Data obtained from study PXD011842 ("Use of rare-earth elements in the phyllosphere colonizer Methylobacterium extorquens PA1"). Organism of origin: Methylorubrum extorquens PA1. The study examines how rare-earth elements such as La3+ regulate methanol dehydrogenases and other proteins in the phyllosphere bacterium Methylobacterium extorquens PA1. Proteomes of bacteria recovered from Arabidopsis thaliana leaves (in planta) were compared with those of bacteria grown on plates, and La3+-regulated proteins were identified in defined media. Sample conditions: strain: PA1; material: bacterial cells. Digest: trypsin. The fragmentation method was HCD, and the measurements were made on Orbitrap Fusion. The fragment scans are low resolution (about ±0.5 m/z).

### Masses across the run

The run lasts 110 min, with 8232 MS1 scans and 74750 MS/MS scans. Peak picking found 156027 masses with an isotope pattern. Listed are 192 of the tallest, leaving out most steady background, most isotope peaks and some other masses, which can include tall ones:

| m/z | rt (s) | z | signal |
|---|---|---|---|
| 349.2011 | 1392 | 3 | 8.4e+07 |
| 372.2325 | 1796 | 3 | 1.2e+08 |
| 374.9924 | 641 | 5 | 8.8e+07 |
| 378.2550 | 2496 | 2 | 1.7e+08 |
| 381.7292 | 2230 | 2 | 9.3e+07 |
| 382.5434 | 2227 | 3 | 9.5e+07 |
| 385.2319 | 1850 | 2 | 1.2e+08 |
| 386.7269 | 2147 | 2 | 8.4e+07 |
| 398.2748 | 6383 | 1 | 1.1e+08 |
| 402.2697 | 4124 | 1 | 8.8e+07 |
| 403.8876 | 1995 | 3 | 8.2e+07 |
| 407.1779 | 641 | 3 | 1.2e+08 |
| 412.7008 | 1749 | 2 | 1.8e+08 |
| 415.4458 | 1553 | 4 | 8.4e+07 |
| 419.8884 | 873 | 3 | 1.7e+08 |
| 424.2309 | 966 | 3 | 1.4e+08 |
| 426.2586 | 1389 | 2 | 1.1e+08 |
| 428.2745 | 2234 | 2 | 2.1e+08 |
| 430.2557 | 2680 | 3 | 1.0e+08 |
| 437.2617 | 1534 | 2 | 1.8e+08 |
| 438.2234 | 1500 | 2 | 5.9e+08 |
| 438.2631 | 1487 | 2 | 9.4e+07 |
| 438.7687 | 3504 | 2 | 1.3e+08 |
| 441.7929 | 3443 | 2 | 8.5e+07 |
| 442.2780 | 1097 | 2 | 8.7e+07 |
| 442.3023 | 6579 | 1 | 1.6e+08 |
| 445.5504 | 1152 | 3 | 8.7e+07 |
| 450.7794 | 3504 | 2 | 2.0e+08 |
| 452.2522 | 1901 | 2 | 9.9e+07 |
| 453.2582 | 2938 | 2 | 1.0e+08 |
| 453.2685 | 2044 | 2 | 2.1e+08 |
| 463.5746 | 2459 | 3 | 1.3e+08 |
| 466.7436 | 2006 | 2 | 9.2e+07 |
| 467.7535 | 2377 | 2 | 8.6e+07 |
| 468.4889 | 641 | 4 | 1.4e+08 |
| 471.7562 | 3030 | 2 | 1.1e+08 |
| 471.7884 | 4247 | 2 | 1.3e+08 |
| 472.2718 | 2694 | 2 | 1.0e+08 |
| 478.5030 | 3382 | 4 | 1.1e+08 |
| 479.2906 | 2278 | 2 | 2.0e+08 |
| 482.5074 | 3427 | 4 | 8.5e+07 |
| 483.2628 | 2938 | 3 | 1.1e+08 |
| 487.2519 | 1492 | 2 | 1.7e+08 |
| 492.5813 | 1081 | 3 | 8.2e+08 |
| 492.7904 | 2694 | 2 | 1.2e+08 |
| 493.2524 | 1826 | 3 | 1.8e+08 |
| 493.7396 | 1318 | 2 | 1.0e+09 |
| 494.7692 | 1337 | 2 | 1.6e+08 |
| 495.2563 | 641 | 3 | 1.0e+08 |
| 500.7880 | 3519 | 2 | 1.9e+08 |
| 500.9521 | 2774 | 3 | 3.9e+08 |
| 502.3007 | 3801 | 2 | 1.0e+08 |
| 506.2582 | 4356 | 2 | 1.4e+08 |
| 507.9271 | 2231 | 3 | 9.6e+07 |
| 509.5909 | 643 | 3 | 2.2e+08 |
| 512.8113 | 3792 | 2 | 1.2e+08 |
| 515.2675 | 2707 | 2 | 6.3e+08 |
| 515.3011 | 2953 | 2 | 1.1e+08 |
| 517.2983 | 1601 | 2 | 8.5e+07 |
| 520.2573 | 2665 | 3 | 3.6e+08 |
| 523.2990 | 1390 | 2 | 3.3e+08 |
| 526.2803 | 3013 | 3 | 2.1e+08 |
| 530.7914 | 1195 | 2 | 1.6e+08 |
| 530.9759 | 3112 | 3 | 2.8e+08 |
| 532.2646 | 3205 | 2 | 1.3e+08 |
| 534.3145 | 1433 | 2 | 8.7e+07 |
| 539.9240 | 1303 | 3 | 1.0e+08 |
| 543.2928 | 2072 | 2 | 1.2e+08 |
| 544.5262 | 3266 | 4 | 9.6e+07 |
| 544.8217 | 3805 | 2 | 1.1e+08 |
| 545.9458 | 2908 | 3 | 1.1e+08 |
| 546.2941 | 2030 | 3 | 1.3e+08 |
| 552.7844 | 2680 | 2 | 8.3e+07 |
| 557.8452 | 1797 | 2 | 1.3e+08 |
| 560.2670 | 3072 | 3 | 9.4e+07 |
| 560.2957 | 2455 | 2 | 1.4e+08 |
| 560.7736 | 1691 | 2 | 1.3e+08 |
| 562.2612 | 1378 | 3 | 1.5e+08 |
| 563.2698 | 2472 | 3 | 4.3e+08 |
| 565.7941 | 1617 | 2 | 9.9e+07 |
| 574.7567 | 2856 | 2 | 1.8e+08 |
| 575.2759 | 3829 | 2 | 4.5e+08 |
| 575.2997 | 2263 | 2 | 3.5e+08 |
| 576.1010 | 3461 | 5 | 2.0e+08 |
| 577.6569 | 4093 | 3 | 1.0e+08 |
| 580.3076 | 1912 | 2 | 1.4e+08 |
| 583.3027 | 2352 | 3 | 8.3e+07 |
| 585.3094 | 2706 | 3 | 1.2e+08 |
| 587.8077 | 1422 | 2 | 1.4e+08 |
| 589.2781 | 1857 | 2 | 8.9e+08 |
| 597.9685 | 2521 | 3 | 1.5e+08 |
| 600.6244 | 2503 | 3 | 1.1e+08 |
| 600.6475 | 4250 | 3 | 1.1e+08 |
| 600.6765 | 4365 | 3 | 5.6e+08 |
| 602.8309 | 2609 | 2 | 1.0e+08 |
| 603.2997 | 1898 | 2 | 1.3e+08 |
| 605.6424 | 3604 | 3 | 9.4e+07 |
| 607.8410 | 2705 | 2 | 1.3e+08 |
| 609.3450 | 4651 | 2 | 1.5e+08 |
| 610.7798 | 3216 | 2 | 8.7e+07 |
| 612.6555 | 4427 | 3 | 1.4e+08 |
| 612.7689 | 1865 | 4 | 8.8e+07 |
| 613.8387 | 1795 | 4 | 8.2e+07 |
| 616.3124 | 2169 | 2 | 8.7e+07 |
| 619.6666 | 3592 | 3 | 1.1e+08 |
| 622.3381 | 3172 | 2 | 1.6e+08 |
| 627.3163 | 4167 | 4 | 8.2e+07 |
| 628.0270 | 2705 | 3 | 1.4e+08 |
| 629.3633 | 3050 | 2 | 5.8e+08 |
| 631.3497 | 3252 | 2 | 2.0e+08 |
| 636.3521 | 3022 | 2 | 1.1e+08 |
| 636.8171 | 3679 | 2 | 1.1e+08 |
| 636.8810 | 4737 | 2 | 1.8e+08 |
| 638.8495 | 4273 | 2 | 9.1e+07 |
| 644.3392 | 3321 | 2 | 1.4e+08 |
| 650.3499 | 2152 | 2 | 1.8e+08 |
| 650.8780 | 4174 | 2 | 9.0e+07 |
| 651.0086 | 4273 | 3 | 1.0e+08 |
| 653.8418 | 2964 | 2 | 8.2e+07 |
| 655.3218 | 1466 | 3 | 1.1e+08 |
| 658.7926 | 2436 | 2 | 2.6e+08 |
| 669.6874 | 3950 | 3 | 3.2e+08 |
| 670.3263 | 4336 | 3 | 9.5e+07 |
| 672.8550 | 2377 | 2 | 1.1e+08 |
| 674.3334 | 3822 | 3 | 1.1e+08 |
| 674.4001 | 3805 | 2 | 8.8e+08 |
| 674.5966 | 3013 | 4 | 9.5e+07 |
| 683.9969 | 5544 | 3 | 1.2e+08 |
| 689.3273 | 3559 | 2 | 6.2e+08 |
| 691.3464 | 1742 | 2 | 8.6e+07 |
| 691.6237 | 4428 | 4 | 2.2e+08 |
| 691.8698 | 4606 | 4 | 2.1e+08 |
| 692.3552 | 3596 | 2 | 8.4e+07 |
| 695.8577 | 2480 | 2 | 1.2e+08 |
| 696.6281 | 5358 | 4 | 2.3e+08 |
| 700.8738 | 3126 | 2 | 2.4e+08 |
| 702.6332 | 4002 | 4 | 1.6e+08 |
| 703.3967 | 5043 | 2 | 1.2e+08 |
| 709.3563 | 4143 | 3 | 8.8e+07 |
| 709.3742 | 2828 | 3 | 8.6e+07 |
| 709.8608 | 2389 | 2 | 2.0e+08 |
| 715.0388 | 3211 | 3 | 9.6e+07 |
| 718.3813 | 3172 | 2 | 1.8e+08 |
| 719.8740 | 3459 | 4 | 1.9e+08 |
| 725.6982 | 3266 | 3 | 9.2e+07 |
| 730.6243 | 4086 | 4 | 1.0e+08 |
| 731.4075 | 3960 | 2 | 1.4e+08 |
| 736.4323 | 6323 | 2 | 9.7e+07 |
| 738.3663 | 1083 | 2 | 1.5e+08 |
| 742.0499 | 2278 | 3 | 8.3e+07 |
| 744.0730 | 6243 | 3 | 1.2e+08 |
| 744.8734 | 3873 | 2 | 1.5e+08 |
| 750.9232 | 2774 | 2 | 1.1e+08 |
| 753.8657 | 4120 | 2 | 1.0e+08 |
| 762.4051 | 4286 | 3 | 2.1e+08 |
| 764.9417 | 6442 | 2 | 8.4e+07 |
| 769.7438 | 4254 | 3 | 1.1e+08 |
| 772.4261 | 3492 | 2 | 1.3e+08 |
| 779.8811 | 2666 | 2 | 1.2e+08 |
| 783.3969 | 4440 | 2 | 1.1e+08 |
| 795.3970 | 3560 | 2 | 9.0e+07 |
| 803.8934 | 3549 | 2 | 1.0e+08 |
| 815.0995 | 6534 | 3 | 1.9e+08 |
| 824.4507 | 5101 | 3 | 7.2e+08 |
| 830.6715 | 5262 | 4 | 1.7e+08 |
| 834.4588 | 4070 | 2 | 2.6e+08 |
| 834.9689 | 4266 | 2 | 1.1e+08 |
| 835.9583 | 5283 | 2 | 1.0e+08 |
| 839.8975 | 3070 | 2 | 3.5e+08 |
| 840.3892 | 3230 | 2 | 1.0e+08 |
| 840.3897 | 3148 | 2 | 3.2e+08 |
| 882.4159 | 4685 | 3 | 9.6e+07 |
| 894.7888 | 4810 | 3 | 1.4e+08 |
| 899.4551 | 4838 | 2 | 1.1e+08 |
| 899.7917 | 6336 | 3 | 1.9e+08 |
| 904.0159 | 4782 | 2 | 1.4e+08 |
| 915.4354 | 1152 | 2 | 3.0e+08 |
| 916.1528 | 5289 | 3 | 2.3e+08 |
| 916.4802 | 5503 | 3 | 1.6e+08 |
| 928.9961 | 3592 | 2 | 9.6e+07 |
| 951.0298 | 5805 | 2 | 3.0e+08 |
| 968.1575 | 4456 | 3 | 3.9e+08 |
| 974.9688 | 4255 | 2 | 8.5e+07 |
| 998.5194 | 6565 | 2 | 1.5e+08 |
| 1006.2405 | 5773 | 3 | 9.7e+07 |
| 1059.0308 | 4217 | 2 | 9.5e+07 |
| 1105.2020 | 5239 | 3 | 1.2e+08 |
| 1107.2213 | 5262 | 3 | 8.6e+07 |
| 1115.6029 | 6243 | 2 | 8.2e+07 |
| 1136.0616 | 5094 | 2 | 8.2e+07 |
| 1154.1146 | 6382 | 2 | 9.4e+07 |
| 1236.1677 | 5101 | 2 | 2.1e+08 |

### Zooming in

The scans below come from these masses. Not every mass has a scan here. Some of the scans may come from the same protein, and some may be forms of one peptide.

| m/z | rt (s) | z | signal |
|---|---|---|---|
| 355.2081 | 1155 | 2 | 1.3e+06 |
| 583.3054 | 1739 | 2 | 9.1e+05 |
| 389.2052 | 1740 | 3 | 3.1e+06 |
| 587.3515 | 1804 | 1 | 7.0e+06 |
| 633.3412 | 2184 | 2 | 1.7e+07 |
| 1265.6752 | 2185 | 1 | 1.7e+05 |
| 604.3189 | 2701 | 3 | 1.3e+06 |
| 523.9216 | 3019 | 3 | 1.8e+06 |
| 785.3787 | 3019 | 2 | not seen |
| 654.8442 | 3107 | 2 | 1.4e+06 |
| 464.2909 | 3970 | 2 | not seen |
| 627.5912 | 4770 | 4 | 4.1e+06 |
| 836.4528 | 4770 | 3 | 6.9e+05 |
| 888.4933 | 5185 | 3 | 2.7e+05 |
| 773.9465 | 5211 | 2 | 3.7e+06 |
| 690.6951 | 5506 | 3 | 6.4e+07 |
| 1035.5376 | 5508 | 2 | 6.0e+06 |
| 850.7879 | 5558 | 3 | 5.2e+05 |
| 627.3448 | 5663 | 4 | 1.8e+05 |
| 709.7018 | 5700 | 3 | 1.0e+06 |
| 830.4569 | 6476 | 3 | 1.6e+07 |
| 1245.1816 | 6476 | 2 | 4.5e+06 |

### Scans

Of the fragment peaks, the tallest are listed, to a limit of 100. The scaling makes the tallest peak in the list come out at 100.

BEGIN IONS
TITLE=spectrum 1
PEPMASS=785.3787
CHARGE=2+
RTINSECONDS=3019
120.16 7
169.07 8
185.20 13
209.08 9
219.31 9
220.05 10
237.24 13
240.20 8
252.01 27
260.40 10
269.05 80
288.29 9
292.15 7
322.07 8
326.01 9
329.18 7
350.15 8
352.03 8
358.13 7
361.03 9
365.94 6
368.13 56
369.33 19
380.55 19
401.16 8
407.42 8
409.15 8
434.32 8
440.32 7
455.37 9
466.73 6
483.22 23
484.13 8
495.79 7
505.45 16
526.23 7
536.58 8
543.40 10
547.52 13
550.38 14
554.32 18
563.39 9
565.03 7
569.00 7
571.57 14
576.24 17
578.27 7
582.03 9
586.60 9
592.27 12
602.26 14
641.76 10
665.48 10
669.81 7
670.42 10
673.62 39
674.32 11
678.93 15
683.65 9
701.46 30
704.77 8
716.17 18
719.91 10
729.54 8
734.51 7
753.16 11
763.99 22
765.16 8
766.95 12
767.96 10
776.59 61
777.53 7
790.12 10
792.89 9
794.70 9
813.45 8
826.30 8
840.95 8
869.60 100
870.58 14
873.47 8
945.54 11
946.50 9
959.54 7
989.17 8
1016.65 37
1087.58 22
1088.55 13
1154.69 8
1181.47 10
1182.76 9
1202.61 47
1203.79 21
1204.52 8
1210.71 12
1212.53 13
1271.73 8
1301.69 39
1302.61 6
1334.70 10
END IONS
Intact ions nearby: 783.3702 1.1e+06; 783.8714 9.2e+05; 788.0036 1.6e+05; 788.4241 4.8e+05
Marked peaks:
immonium F: 120.16
b2: 269.05
b3-H2O: 350.15
y3: 361.03
b3: 368.13
a4: 455.37
b4: 483.22
b4 isotope: 484.13
a5: 526.23
b5: 554.32
y5: 571.57
b6: 701.46
y13++: 719.91
p-H2O++: 776.59
y8: 869.60
y8 isotope: 870.58
y9: 1016.65
y10: 1087.58
y10 isotope: 1088.55
y11: 1202.61
y11 isotope: 1203.79
y12: 1301.69
y12 isotope: 1302.61
Peptide: MHVDAFPSNPIGER, firm, 99%
Source protein: 3-deoxy-D-manno-oct-2-ulosonic acid (Kdo) hydroxylase (TK0001_0757, A0A2N9AJ37, Methylorubrum extorquens)

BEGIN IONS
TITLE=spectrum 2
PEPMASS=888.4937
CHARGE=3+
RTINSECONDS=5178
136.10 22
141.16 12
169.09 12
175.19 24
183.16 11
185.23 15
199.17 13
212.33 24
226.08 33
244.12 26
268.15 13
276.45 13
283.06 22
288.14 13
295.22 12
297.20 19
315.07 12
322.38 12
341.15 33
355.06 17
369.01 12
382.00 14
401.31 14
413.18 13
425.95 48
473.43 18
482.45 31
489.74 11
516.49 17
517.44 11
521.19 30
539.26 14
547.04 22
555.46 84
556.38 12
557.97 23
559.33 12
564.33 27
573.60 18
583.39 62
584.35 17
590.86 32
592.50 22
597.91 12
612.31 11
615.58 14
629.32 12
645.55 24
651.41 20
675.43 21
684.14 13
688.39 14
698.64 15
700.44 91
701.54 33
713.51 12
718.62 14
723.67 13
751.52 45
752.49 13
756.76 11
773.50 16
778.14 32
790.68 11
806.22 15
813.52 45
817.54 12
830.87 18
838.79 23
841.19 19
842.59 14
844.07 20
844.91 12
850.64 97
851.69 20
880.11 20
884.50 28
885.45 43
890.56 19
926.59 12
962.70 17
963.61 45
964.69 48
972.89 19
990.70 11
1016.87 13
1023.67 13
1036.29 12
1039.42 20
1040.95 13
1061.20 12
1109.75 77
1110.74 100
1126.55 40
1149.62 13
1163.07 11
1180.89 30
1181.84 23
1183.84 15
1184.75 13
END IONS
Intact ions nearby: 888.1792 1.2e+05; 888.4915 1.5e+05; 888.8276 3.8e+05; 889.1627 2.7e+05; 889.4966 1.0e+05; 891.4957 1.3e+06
Marked peaks:
immonium Y: 136.10
y1: 175.19
b2-NH3: 268.15
y2: 288.14
b6++: 341.15
y3: 401.31
b8++: 425.95
b9++: 482.45
y4: 516.49
y10++ or a5: 555.46
b5: 583.39
b5 isotope: 584.35
y11++: 590.86
b11++: 592.50
y5: 629.32
y6: 700.44
y6 isotope: 701.54
b7: 751.52
b7 isotope: 752.49
b15++: 778.14
y7: 813.52
b8: 850.64
b8 isotope: 851.69
y8: 884.50
b17++: 890.56
b9: 963.61
y10: 1109.75
b10: 1126.55
y11: 1180.89
y11 isotope: 1181.84
b11: 1183.84
b11 isotope: 1184.75
Peptide: RQGQIPAVIYGGN(+0.98)QAPQAIAIDLIR, fair, 70% or RQGQIPAVIYGGNQ(+0.98)APQAIAIDLIR, speculative, 25%
Source protein: Large ribosomal subunit protein bL25 (rplY, A9W5L4, Methylorubrum extorquens)

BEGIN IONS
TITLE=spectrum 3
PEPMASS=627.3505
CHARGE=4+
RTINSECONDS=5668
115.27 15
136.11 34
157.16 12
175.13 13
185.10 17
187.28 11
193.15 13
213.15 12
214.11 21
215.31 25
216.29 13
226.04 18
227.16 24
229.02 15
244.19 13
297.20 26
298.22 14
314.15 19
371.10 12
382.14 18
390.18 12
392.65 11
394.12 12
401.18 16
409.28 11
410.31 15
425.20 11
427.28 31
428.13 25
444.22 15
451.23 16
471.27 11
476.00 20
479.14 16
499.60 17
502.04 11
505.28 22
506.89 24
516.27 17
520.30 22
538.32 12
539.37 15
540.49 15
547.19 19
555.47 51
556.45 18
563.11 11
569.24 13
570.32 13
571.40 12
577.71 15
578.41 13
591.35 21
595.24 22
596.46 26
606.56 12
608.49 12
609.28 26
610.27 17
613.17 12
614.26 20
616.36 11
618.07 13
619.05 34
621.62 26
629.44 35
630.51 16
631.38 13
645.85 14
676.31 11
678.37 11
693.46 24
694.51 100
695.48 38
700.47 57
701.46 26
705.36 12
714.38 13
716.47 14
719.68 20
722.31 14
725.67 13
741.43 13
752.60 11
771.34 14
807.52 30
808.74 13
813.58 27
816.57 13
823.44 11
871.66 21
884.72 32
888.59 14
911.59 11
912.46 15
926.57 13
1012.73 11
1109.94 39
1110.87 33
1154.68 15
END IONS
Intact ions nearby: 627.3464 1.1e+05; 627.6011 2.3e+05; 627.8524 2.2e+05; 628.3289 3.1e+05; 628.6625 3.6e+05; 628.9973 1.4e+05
Marked peaks:
immonium Y: 136.11
y1-H2O: 157.16
y1: 175.13
b3-NH3: 297.20
b3: 314.15
b4-H2O: 409.28
b4: 427.28
y4: 516.27
y10++: 555.47
y5: 629.44
y5 isotope: 630.51
b7: 694.51
b7 isotope: 695.48
y6: 700.47
y6 isotope: 701.46
b8: 807.52
y7: 813.58
y8: 884.72
y9: 1012.73
b22++ or y10: 1109.94
Peptide: QGQIPAVIYGGNQAPQAIAIDLIR, firm, 99%
Source protein: Large ribosomal subunit protein bL25 (rplY, A9W5L4, Methylorubrum extorquens)

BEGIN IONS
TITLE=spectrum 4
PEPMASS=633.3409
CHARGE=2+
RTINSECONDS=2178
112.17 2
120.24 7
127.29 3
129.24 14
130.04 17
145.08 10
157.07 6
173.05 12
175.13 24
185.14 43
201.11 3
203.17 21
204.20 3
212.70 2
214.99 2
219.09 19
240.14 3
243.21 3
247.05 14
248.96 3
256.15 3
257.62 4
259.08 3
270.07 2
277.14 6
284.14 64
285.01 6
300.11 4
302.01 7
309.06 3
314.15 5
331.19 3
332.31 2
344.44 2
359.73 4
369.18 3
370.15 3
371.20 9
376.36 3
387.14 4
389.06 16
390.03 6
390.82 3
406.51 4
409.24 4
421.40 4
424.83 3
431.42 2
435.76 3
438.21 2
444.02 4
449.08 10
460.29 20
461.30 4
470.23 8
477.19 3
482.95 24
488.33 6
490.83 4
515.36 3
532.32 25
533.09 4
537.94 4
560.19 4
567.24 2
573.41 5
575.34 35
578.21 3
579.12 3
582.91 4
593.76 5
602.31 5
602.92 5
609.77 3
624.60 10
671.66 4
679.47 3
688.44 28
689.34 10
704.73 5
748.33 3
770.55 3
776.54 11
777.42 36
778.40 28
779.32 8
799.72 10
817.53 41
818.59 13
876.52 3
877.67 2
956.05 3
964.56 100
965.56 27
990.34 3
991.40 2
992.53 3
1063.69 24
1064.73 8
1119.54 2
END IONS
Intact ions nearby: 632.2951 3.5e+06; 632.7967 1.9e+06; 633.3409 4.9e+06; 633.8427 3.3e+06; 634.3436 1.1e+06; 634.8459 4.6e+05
Marked peaks:
immonium F: 120.24
y1-H2O: 129.24
y1-NH3: 130.04
a2: 175.13
b2-H2O: 185.14
b2: 203.17
b3-H2O: 284.14
y3: 332.31
y4-H2O: 371.20
y5: 460.29
y5 isotope: 461.30
y9++: 482.95
y10++: 532.32
y6: 575.34
p-H2O++: 624.60
y7: 688.44
y7 isotope: 689.34
y8: 817.53
y8 isotope: 818.59
y9: 964.56
y9 isotope: 965.56
y10: 1063.69
y10 isotope: 1064.73
b11: 1119.54
Peptide: TTVFEIDAGGKK, firm, 99%
Source protein: Large ribosomal subunit protein bL25 (rplY, A9W5L4, Methylorubrum extorquens)

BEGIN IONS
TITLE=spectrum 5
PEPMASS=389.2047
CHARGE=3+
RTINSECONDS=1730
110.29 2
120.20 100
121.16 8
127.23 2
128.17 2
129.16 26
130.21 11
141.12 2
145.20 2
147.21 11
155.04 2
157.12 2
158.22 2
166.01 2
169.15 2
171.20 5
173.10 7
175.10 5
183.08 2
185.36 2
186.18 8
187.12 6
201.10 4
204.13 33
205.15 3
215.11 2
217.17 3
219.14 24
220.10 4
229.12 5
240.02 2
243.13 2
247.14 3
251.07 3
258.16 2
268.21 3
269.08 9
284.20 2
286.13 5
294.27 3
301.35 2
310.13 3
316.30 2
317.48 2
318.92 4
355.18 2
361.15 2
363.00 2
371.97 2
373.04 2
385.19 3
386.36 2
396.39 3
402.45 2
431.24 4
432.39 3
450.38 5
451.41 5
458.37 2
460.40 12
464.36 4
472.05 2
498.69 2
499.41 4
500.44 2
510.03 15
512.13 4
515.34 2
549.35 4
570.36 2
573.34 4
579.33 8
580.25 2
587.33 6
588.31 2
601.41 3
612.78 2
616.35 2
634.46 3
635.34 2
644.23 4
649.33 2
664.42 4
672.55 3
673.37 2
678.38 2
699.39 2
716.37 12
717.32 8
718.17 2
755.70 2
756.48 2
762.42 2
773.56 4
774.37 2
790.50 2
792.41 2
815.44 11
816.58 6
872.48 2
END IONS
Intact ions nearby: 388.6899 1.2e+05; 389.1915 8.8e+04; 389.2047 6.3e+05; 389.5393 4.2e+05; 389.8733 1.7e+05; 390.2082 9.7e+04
Marked peaks:
immonium F: 120.20
y1-H2O: 129.16
y1: 147.21
y2-H2O: 186.18
y2: 204.13
a2: 219.14
b2: 247.14
y5++: 269.08
y8++: 460.40
y9++: 510.03
y6: 634.46
Peptide: FVERPFADGK, firm, 98%
Source protein: 3-deoxy-D-manno-oct-2-ulosonic acid (Kdo) hydroxylase (TK0001_0757, A0A2N9AJ37, Methylorubrum extorquens)

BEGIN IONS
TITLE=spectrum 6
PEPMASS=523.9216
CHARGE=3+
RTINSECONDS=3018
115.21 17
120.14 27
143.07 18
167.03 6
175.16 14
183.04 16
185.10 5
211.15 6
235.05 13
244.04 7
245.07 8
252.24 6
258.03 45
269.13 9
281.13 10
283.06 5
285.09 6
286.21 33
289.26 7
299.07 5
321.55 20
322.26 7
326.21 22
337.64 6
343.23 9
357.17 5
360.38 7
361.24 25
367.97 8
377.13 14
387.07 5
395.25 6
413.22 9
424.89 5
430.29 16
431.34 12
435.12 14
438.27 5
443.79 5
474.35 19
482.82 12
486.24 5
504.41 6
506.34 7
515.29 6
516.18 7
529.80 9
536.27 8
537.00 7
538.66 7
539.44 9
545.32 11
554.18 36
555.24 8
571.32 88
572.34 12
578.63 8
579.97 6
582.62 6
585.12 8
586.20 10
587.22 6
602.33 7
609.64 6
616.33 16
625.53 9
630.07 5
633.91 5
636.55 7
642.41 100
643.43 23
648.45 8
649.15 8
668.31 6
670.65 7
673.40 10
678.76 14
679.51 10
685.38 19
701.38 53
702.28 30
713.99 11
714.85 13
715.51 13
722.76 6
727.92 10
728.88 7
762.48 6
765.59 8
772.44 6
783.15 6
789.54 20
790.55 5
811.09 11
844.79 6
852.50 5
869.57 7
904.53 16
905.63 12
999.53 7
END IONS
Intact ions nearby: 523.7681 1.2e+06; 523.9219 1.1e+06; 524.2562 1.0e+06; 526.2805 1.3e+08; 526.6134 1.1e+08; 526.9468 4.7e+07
The same neutral mass as scan 1, in a different charge state and at about the same time. Recurring here: scan 1's b2, b5, b6, y3, y5 and y8.
Marked peaks:
immonium F: 120.14
y1: 175.16
b2: 269.13
y5++ or y2-H2O: 286.21
y3-H2O or y6++: 343.23
y3: 361.24
y4: 474.35
b5-H2O: 536.27
b5: 554.18
b5 isotope: 555.24
y5: 571.32
y5 isotope: 572.34
b12++: 633.91
y12-H2O++: 642.41
y6: 685.38
b6: 701.38
b6 isotope: 702.28
y7: 772.44
y8-NH3: 852.50
y8: 869.57
Peptide: MHVDAFPSNPIGER, firm, 99%
Source protein: 3-deoxy-D-manno-oct-2-ulosonic acid (Kdo) hydroxylase (TK0001_0757, A0A2N9AJ37, Methylorubrum extorquens)

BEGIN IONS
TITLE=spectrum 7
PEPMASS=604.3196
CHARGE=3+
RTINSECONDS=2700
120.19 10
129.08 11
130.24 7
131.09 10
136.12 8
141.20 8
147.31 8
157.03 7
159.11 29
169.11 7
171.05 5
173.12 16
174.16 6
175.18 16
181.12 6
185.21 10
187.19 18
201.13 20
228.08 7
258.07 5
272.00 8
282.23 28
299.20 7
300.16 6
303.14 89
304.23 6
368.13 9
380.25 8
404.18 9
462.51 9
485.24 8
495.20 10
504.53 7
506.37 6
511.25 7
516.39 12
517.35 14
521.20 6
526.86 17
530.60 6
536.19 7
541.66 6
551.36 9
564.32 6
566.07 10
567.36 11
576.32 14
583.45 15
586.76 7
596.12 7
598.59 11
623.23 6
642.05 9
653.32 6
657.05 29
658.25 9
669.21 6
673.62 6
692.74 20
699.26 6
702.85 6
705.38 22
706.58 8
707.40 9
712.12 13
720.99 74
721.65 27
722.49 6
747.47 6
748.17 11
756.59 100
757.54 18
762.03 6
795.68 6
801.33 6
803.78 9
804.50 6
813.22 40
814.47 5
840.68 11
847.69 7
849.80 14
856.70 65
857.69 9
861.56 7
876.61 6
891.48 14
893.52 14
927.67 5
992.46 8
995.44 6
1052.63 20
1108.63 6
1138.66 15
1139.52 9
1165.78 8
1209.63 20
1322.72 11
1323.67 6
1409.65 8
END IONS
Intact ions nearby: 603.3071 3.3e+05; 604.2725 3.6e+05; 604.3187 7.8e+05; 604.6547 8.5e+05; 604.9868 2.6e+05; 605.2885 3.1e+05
Marked peaks:
immonium F: 120.19
immonium Y: 136.12
a2: 159.11
b2-H2O: 169.11
y1: 175.18
b2: 187.19
b3-H2O: 282.23
y2: 303.14
b6-H2O: 511.25
y4: 517.35
y10++: 642.05
y11++: 692.74
y12-H2O++: 712.12
y12++: 720.99
y13++: 756.59
y14++: 813.22
y15++: 856.70
y7: 876.61
Peptide: VSLAGTSYRPFDVDKR, firm, 99%
Source protein: 3-deoxy-D-manno-oct-2-ulosonic acid (Kdo) hydroxylase (TK0001_0757, A0A2N9AJ37, Methylorubrum extorquens)

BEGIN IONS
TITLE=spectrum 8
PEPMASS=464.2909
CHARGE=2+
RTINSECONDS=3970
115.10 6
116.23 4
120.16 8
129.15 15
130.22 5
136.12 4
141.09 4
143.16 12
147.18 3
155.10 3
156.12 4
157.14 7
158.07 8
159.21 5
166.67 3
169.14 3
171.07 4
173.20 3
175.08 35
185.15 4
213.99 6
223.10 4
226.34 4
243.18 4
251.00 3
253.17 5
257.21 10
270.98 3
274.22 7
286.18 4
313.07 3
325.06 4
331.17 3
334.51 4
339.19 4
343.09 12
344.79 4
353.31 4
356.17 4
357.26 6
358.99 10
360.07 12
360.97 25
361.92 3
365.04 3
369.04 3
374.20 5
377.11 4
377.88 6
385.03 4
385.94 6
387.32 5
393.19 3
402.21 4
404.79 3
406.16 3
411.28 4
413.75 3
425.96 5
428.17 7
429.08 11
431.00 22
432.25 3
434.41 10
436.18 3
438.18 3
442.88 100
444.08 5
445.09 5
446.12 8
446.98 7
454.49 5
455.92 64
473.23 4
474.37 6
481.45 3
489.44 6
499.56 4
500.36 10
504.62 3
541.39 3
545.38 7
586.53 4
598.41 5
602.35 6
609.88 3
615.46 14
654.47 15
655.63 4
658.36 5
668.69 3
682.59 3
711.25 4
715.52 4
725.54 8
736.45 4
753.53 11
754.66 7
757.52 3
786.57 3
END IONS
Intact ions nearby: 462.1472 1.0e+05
Marked peaks:
a1: 129.15
y1: 175.08
y2-NH3: 257.21
y2: 274.22
y3: 387.32
b3-NH3: 411.28
b3: 428.17
y4: 500.36
b4: 541.39
y5-NH3: 598.41
y5: 615.46
b5: 654.47
b5 isotope: 655.63
b6-NH3: 736.45
b6: 753.53
Peptide: (+43.01)-LRDLLVR, fair, 75% or another sequence or form, speculative, 25%
Source protein: 3-deoxy-D-manno-oct-2-ulosonic acid (Kdo) hydroxylase (TK0001_0757, A0A2N9AJ37, Methylorubrum extorquens), if the peptide is right

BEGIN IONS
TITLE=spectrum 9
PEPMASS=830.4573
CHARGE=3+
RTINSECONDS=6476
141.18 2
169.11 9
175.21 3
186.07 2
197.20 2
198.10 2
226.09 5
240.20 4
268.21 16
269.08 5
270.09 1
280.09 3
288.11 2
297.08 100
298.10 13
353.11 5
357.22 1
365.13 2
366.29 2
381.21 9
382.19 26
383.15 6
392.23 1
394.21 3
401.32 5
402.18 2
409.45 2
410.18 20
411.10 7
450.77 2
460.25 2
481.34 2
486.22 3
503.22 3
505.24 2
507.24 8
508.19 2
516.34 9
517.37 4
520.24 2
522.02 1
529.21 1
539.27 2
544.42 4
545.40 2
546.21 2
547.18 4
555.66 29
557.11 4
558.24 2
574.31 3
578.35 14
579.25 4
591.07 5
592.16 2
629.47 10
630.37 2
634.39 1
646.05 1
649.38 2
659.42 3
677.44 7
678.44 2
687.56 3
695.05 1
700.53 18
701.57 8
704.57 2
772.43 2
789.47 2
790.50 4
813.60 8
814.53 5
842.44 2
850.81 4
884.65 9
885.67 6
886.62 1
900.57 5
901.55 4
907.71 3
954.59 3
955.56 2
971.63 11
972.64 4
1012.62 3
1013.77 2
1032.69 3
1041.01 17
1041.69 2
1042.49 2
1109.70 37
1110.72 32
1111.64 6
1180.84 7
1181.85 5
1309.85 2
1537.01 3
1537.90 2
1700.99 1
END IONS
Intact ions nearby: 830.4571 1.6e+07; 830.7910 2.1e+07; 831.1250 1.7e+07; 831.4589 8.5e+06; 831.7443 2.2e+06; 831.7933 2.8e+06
Against scan 3, this peptide measures about 17.02 Da lighter. Shared peaks include scan 3's y1, y4, y5, y6, y7, y8, y9 and y10++. Moved by the same mass: that scan's b3 to 297.08, b4 to 410.18, b7 to 677.44, b8 to 790.50.
Marked peaks:
b2: 169.11
y1: 175.21
b3-NH3: 280.09
b3: 297.08
a4: 382.19
y3: 401.32
y3 isotope: 402.18
b4: 410.18
b4 isotope: 411.10
b5: 507.24
b5 isotope: 508.19
y4: 516.34
y4 isotope: 517.37
y10++: 555.66
b6: 578.35
b6 isotope: 579.25
y5: 629.47
y5 isotope: 630.37
b7-H2O: 659.42
b7: 677.44
b7 isotope: 678.44
y6: 700.53
y6 isotope: 701.57
b8: 790.50
y7: 813.60
y7 isotope: 814.53
y8: 884.65
y8 isotope: 885.67
y9: 1012.62
y9 isotope: 1013.77
y20++: 1041.01
y10: 1109.70
y10 isotope: 1110.72
y15: 1537.01
y15 isotope: 1537.90
Peptide: (-17.03)-QGQIPAVIYGGNQAPQAIAIDLIR, firm, 99%
Source protein: Large ribosomal subunit protein bL25 (rplY, A9W5L4, Methylorubrum extorquens)

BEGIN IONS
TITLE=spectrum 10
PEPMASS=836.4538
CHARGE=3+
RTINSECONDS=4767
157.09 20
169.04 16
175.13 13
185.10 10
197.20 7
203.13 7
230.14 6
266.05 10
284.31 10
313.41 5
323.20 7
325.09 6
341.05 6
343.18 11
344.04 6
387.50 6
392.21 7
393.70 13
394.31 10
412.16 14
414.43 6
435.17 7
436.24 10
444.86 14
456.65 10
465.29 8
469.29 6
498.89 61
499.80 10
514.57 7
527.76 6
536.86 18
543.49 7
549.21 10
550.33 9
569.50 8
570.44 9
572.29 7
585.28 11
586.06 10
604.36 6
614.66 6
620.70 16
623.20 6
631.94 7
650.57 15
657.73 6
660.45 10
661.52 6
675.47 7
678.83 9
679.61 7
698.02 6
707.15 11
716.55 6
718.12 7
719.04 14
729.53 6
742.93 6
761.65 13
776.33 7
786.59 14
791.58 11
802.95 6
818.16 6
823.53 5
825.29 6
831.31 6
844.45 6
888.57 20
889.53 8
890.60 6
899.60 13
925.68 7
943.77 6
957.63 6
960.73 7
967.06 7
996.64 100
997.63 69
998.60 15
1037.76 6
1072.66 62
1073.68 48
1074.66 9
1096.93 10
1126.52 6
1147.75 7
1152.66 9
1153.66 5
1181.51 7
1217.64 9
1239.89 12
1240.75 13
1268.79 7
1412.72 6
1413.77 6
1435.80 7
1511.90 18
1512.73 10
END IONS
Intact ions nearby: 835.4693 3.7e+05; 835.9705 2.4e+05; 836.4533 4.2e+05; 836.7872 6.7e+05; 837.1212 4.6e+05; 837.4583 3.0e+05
Marked peaks:
y1: 175.13
b2: 185.10
y8++: 498.89
b9++: 536.86
b10++: 585.28
y11++ or b17+++: 620.70
b12++: 678.83
b13++: 707.15
b6: 716.55
y6: 786.59
b7: 844.45
y7: 899.60
b8: 957.63
y8: 996.64
y8 isotope: 997.63
b9: 1072.66
b9 isotope: 1073.68
y10 or b10-NH3: 1152.66
y11: 1239.89
b11: 1268.79
b13: 1412.72
b13 isotope: 1413.77
b14: 1511.90
b14 isotope: 1512.73
Peptide: AIPRDYQLDPVSGVPLHVDFLR, firm, 99%
Source protein: Large ribosomal subunit protein bL25 (rplY, A9W5L4, Methylorubrum extorquens)

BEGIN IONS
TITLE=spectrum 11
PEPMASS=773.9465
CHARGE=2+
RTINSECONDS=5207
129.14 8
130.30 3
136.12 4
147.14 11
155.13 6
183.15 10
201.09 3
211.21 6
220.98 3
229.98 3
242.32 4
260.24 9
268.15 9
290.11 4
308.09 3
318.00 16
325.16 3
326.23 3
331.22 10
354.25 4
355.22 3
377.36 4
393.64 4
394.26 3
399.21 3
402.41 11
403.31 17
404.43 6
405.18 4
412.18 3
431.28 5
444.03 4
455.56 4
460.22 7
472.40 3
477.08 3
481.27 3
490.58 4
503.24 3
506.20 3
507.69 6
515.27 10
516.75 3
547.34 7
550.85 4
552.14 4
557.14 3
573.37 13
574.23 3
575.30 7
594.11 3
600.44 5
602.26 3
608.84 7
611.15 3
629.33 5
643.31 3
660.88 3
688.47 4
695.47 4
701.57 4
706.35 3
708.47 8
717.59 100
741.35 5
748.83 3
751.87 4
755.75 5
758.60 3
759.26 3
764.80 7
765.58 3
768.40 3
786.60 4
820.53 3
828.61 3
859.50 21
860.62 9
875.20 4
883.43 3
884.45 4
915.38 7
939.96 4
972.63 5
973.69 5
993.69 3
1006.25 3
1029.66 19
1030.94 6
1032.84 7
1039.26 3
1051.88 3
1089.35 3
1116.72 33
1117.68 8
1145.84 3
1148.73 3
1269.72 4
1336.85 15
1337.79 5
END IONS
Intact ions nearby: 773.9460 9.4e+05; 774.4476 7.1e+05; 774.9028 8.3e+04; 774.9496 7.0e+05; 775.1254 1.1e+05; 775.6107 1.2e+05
Marked peaks:
y1-H2O: 129.14
immonium Y: 136.12
y1: 147.14
a2: 183.15
b2: 211.21
y2: 260.24
b3: 268.15
y3: 331.22
y4: 402.41
a4: 403.31
b4: 431.28
y5 or y11++: 515.27
a6: 547.34
b6: 575.30
b7: 688.47
y7: 701.57
y15-H2O++: 708.47
y15++: 717.59
y9: 859.50
y9 isotope: 860.62
b10-H2O: 915.38
y10: 972.63
y11: 1029.66
y12: 1116.72
b14-H2O: 1269.72
y14: 1336.85
y14 isotope: 1337.79
Peptide: LPGYSGLSASVLAALK, firm, 99%
Source protein: 3-deoxy-D-manno-oct-2-ulosonic acid (Kdo) hydroxylase (TK0001_0757, A0A2N9AJ37, Methylorubrum extorquens)

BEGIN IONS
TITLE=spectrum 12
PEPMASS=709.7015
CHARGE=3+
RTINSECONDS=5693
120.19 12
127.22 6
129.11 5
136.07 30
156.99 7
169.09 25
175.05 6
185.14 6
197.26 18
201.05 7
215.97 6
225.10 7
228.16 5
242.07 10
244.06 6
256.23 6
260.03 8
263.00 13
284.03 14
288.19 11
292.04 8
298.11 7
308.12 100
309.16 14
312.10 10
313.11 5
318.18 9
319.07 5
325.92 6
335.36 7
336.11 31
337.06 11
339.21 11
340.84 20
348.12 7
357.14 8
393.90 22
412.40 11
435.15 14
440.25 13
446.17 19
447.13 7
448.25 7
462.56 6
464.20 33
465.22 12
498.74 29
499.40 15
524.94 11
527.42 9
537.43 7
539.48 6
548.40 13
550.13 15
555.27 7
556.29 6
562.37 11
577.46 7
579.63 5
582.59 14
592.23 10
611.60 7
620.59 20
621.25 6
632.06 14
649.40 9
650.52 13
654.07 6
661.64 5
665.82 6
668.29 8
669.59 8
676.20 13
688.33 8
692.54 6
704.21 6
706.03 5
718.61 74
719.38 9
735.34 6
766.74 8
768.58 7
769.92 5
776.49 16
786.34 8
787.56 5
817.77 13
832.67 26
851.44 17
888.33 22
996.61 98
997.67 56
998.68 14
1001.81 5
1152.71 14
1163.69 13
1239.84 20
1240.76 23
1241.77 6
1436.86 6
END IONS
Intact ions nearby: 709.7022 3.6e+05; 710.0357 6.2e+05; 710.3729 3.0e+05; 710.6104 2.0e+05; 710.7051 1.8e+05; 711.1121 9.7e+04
Relative to scan 10, this peptide measures about 380.26 Da lighter. Recurring here: that scan's y1, y6, y8, y8++ and y11. Moved by the same mass: scan 10's b6 to 336.11 (b2 here), b7 to 464.20 (b3 here), b11 to 888.33 (b7 here).
Marked peaks:
immonium F: 120.19
immonium Y: 136.07
y1: 175.05
y2: 288.19
a2: 308.12
b2-H2O: 318.18
b2: 336.11
y6++: 393.90
y3: 435.15
b3-H2O: 446.17
b3: 464.20
b3 isotope: 465.22
y8++: 498.74
y9++: 548.40
y4: 550.13
y11++: 620.59
y5: 649.40
y13++: 718.61
y6: 786.34
y15++: 832.67
b7: 888.33
y8: 996.61
y8 isotope: 997.67
y10: 1152.71
y11: 1239.84
Peptide: (+57.02)-DYQLDPVSGVPLHVDFLR, fair, 65% or another sequence or form, speculative, 35%
Source protein: Large ribosomal subunit protein bL25 (rplY, A9W5L4, Methylorubrum extorquens), if the peptide is right

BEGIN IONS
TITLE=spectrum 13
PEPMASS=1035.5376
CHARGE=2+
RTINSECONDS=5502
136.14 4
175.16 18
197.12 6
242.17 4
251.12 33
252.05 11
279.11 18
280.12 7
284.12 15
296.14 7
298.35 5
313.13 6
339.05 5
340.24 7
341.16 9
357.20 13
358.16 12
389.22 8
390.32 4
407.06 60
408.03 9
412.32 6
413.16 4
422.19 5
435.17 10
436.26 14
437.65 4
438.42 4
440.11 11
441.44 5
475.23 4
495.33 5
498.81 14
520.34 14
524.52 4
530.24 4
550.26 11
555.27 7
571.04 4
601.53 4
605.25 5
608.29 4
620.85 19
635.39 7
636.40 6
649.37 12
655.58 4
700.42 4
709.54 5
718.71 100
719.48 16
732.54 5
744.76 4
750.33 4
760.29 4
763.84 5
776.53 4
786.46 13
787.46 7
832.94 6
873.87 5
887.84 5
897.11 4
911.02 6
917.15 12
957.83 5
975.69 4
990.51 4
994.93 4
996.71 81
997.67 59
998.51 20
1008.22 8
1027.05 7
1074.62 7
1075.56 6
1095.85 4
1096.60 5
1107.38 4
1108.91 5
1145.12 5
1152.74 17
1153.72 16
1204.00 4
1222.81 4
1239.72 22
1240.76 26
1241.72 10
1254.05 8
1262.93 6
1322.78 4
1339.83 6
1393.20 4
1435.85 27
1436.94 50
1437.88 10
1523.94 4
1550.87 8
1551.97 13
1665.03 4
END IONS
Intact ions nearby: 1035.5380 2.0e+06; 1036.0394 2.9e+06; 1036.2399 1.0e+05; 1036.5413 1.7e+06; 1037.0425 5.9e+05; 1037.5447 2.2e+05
Compared with scan 10, the neutral mass is about 437.28 Da lighter. Recurring here: scan 10's y1, y6, y8 and y11. Shifted by that mass: that scan's b6 to 279.11 (b2 here), b7 to 407.06 (b3 here), b8 to 520.34 (b4 here), b9 to 635.39 (b5 here), b14 to 1074.62 (b10 here).
Marked peaks:
immonium Y: 136.14
y1: 175.16
a2: 251.12
b2: 279.11
b3-H2O: 389.22
b3: 407.06
b3 isotope: 408.03
y3: 435.17
b4: 520.34
y4: 550.26
b5: 635.39
y5: 649.37
y13++: 718.71
y6: 786.46
y6 isotope: 787.46
y8: 996.71
y8 isotope: 997.67
b10: 1074.62
b10 isotope: 1075.56
y10: 1152.74
y11: 1239.72
y13: 1435.85
y14: 1550.87
Peptide: DYQLDPVSGVPLHVDFLR, firm, 99%
Source protein: Large ribosomal subunit protein bL25 (rplY, A9W5L4, Methylorubrum extorquens)

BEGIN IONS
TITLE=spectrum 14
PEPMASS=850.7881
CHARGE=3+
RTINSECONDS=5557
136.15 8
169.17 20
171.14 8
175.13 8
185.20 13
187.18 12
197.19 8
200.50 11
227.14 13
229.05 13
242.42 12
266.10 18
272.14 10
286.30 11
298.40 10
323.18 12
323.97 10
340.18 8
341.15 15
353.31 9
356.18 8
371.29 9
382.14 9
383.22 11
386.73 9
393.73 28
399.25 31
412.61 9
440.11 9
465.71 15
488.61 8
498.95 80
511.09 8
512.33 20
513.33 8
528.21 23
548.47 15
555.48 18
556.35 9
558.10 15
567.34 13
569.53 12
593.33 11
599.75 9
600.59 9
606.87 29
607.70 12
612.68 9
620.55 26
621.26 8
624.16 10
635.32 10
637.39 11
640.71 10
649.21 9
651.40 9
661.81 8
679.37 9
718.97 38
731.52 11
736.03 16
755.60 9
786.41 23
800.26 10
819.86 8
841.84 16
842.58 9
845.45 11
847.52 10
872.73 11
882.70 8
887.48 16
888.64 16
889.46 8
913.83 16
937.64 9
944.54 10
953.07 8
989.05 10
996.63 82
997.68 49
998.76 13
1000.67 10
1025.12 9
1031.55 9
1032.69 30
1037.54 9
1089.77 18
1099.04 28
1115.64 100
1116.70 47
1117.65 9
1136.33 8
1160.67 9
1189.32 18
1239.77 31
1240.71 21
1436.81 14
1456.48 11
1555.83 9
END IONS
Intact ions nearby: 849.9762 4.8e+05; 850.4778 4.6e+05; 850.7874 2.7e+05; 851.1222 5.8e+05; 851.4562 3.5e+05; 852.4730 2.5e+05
Marked peaks:
immonium Y: 136.15
y1: 175.13
y8++: 498.95
y9++: 548.47
b10++: 606.87
y11++: 620.55
y6: 786.41
b7: 887.48
y8: 996.63
y8 isotope: 997.68
b8: 1000.67
b9: 1115.64
b9 isotope: 1116.70
y11: 1239.77
y11 isotope: 1240.71
Peptide: (+43.01)-AIPRDYQLDPVSGVPLHVDFLR, speculative, 30% or another sequence or form, fair, 70%
Source protein: Large ribosomal subunit protein bL25 (rplY, A9W5L4, Methylorubrum extorquens), if the peptide is right

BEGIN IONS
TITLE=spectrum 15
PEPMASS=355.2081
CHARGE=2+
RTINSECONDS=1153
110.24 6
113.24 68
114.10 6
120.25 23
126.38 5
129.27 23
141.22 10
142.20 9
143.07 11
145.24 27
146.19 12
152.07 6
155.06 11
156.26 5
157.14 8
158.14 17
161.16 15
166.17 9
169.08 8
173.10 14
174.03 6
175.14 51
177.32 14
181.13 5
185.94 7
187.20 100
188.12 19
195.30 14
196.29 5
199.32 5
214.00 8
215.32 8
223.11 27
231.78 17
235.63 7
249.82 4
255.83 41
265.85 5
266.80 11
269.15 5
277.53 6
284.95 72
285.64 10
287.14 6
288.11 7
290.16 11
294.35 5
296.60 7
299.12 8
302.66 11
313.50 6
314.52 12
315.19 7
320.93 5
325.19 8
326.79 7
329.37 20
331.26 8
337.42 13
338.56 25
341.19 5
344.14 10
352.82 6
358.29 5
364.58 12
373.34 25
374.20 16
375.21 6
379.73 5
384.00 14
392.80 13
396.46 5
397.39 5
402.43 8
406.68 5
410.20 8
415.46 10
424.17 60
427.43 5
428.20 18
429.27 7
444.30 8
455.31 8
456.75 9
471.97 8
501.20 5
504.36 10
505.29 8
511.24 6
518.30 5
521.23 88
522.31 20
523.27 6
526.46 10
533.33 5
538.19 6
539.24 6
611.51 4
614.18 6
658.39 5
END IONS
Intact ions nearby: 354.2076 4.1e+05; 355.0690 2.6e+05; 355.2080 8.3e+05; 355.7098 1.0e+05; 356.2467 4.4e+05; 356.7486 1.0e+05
Marked peaks: no assignments
Peptide: unassigned

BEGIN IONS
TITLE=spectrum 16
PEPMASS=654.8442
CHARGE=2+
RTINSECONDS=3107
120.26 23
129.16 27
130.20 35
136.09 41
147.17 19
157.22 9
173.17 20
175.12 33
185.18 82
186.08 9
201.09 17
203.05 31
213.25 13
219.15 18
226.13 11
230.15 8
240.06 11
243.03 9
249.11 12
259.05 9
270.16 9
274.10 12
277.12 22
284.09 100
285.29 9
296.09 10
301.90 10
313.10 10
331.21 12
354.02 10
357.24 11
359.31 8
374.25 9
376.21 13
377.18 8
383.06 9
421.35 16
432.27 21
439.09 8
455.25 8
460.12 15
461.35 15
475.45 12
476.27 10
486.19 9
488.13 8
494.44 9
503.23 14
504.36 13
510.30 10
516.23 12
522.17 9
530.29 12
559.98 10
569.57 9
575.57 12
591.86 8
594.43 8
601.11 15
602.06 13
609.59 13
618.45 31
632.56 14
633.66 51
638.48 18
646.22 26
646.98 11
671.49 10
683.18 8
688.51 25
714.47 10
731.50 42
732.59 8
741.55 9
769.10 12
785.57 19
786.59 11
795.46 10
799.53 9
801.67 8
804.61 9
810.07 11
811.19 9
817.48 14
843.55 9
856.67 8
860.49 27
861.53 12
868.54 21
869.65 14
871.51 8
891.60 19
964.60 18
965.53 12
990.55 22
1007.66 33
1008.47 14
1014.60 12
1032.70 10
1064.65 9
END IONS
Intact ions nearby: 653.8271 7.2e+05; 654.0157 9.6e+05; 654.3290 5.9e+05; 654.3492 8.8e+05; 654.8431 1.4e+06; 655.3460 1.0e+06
Relative to scan 4, this peptide measures about 43.01 Da heavier. The peaks in common include scan 4's b2. Shifted by that mass: scan 4's y5 to 503.23, y6 to 618.45, y7 to 731.50, y8 to 860.49, y9 to 1007.66.
Marked peaks:
immonium F: 120.26
y1-H2O: 129.16
y1: 147.17
a2: 175.12
b2-H2O: 185.18
b2: 203.05
y4: 432.27
y5: 503.23
y6: 618.45
y7-NH3: 714.47
y7: 731.50
y7 isotope: 732.59
y8: 860.49
y8 isotope: 861.53
y9-NH3: 990.55
y9: 1007.66
y9 isotope: 1008.47
Peptide: TTVFEIDAGGK(+43.01)K, good, 85% or another sequence or form, speculative, 15%
Source protein: Large ribosomal subunit protein bL25 (rplY, A9W5L4, Methylorubrum extorquens)

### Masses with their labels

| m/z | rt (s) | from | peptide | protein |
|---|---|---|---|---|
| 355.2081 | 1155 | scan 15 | no label | - |
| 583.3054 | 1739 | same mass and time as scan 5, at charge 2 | FVERPFADGK | 3-deoxy-D-manno-oct-2-ulosonic acid (Kdo) hydroxylase (A0A2N9AJ37) |
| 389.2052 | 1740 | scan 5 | FVERPFADGK | 3-deoxy-D-manno-oct-2-ulosonic acid (Kdo) hydroxylase (A0A2N9AJ37) |
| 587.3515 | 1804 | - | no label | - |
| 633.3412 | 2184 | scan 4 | TTVFEIDAGGKK | rplY |
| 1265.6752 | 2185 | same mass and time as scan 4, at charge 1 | TTVFEIDAGGKK | rplY |
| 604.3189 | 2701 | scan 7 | VSLAGTSYRPFDVDKR | 3-deoxy-D-manno-oct-2-ulosonic acid (Kdo) hydroxylase (A0A2N9AJ37) |
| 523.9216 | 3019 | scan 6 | MHVDAFPSNPIGER | 3-deoxy-D-manno-oct-2-ulosonic acid (Kdo) hydroxylase (A0A2N9AJ37) |
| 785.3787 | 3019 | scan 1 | MHVDAFPSNPIGER | 3-deoxy-D-manno-oct-2-ulosonic acid (Kdo) hydroxylase (A0A2N9AJ37) |
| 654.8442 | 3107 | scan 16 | TTVFEIDAGGK(+43.01)K | rplY |
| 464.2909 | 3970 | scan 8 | (+43.01)-LRDLLVR (uncertain) | 3-deoxy-D-manno-oct-2-ulosonic acid (Kdo) hydroxylase (A0A2N9AJ37), if the peptide is right |
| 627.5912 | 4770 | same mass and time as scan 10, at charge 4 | AIPRDYQLDPVSGVPLHVDFLR | rplY |
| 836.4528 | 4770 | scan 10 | AIPRDYQLDPVSGVPLHVDFLR | rplY |
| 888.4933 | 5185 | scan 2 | RQGQIPAVIYGGN(+0.98)QAPQAIAIDLIR (site uncertain) | rplY |
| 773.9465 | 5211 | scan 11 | LPGYSGLSASVLAALK | 3-deoxy-D-manno-oct-2-ulosonic acid (Kdo) hydroxylase (A0A2N9AJ37) |
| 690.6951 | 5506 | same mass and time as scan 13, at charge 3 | DYQLDPVSGVPLHVDFLR | rplY |
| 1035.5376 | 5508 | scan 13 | DYQLDPVSGVPLHVDFLR | rplY |
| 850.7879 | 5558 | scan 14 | (+43.01)-AIPRDYQLDPVSGVPLHVDFLR (only a guess) | rplY, if the peptide is right |
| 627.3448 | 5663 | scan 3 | QGQIPAVIYGGNQAPQAIAIDLIR | rplY |
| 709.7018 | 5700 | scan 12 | (+57.02)-DYQLDPVSGVPLHVDFLR (uncertain) | rplY, if the peptide is right |
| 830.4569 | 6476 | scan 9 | (-17.03)-QGQIPAVIYGGNQAPQAIAIDLIR | rplY |
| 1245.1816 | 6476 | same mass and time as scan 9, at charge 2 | (-17.03)-QGQIPAVIYGGNQAPQAIAIDLIR | rplY |

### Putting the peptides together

- Scans 1, 5, 6, 7 and 11: 4 peptides of 3-deoxy-D-manno-oct-2-ulosonic acid (Kdo) hydroxylase (TK0001_0757, A0A2N9AJ37, Methylorubrum extorquens). These scans cover residues 74-83, 135-150, 161-174 and 209-224 of its 317 residues. Scan 8 may belong here too.
- Scans 2, 3, 4, 9, 10, 13 and 16: 5 peptides of Large ribosomal subunit protein bL25 (rplY, A9W5L4, Methylorubrum extorquens). These scans cover residues 25-49, 61-72 and 75-96 of its 228 residues. Scans 12 and 14 may belong here too.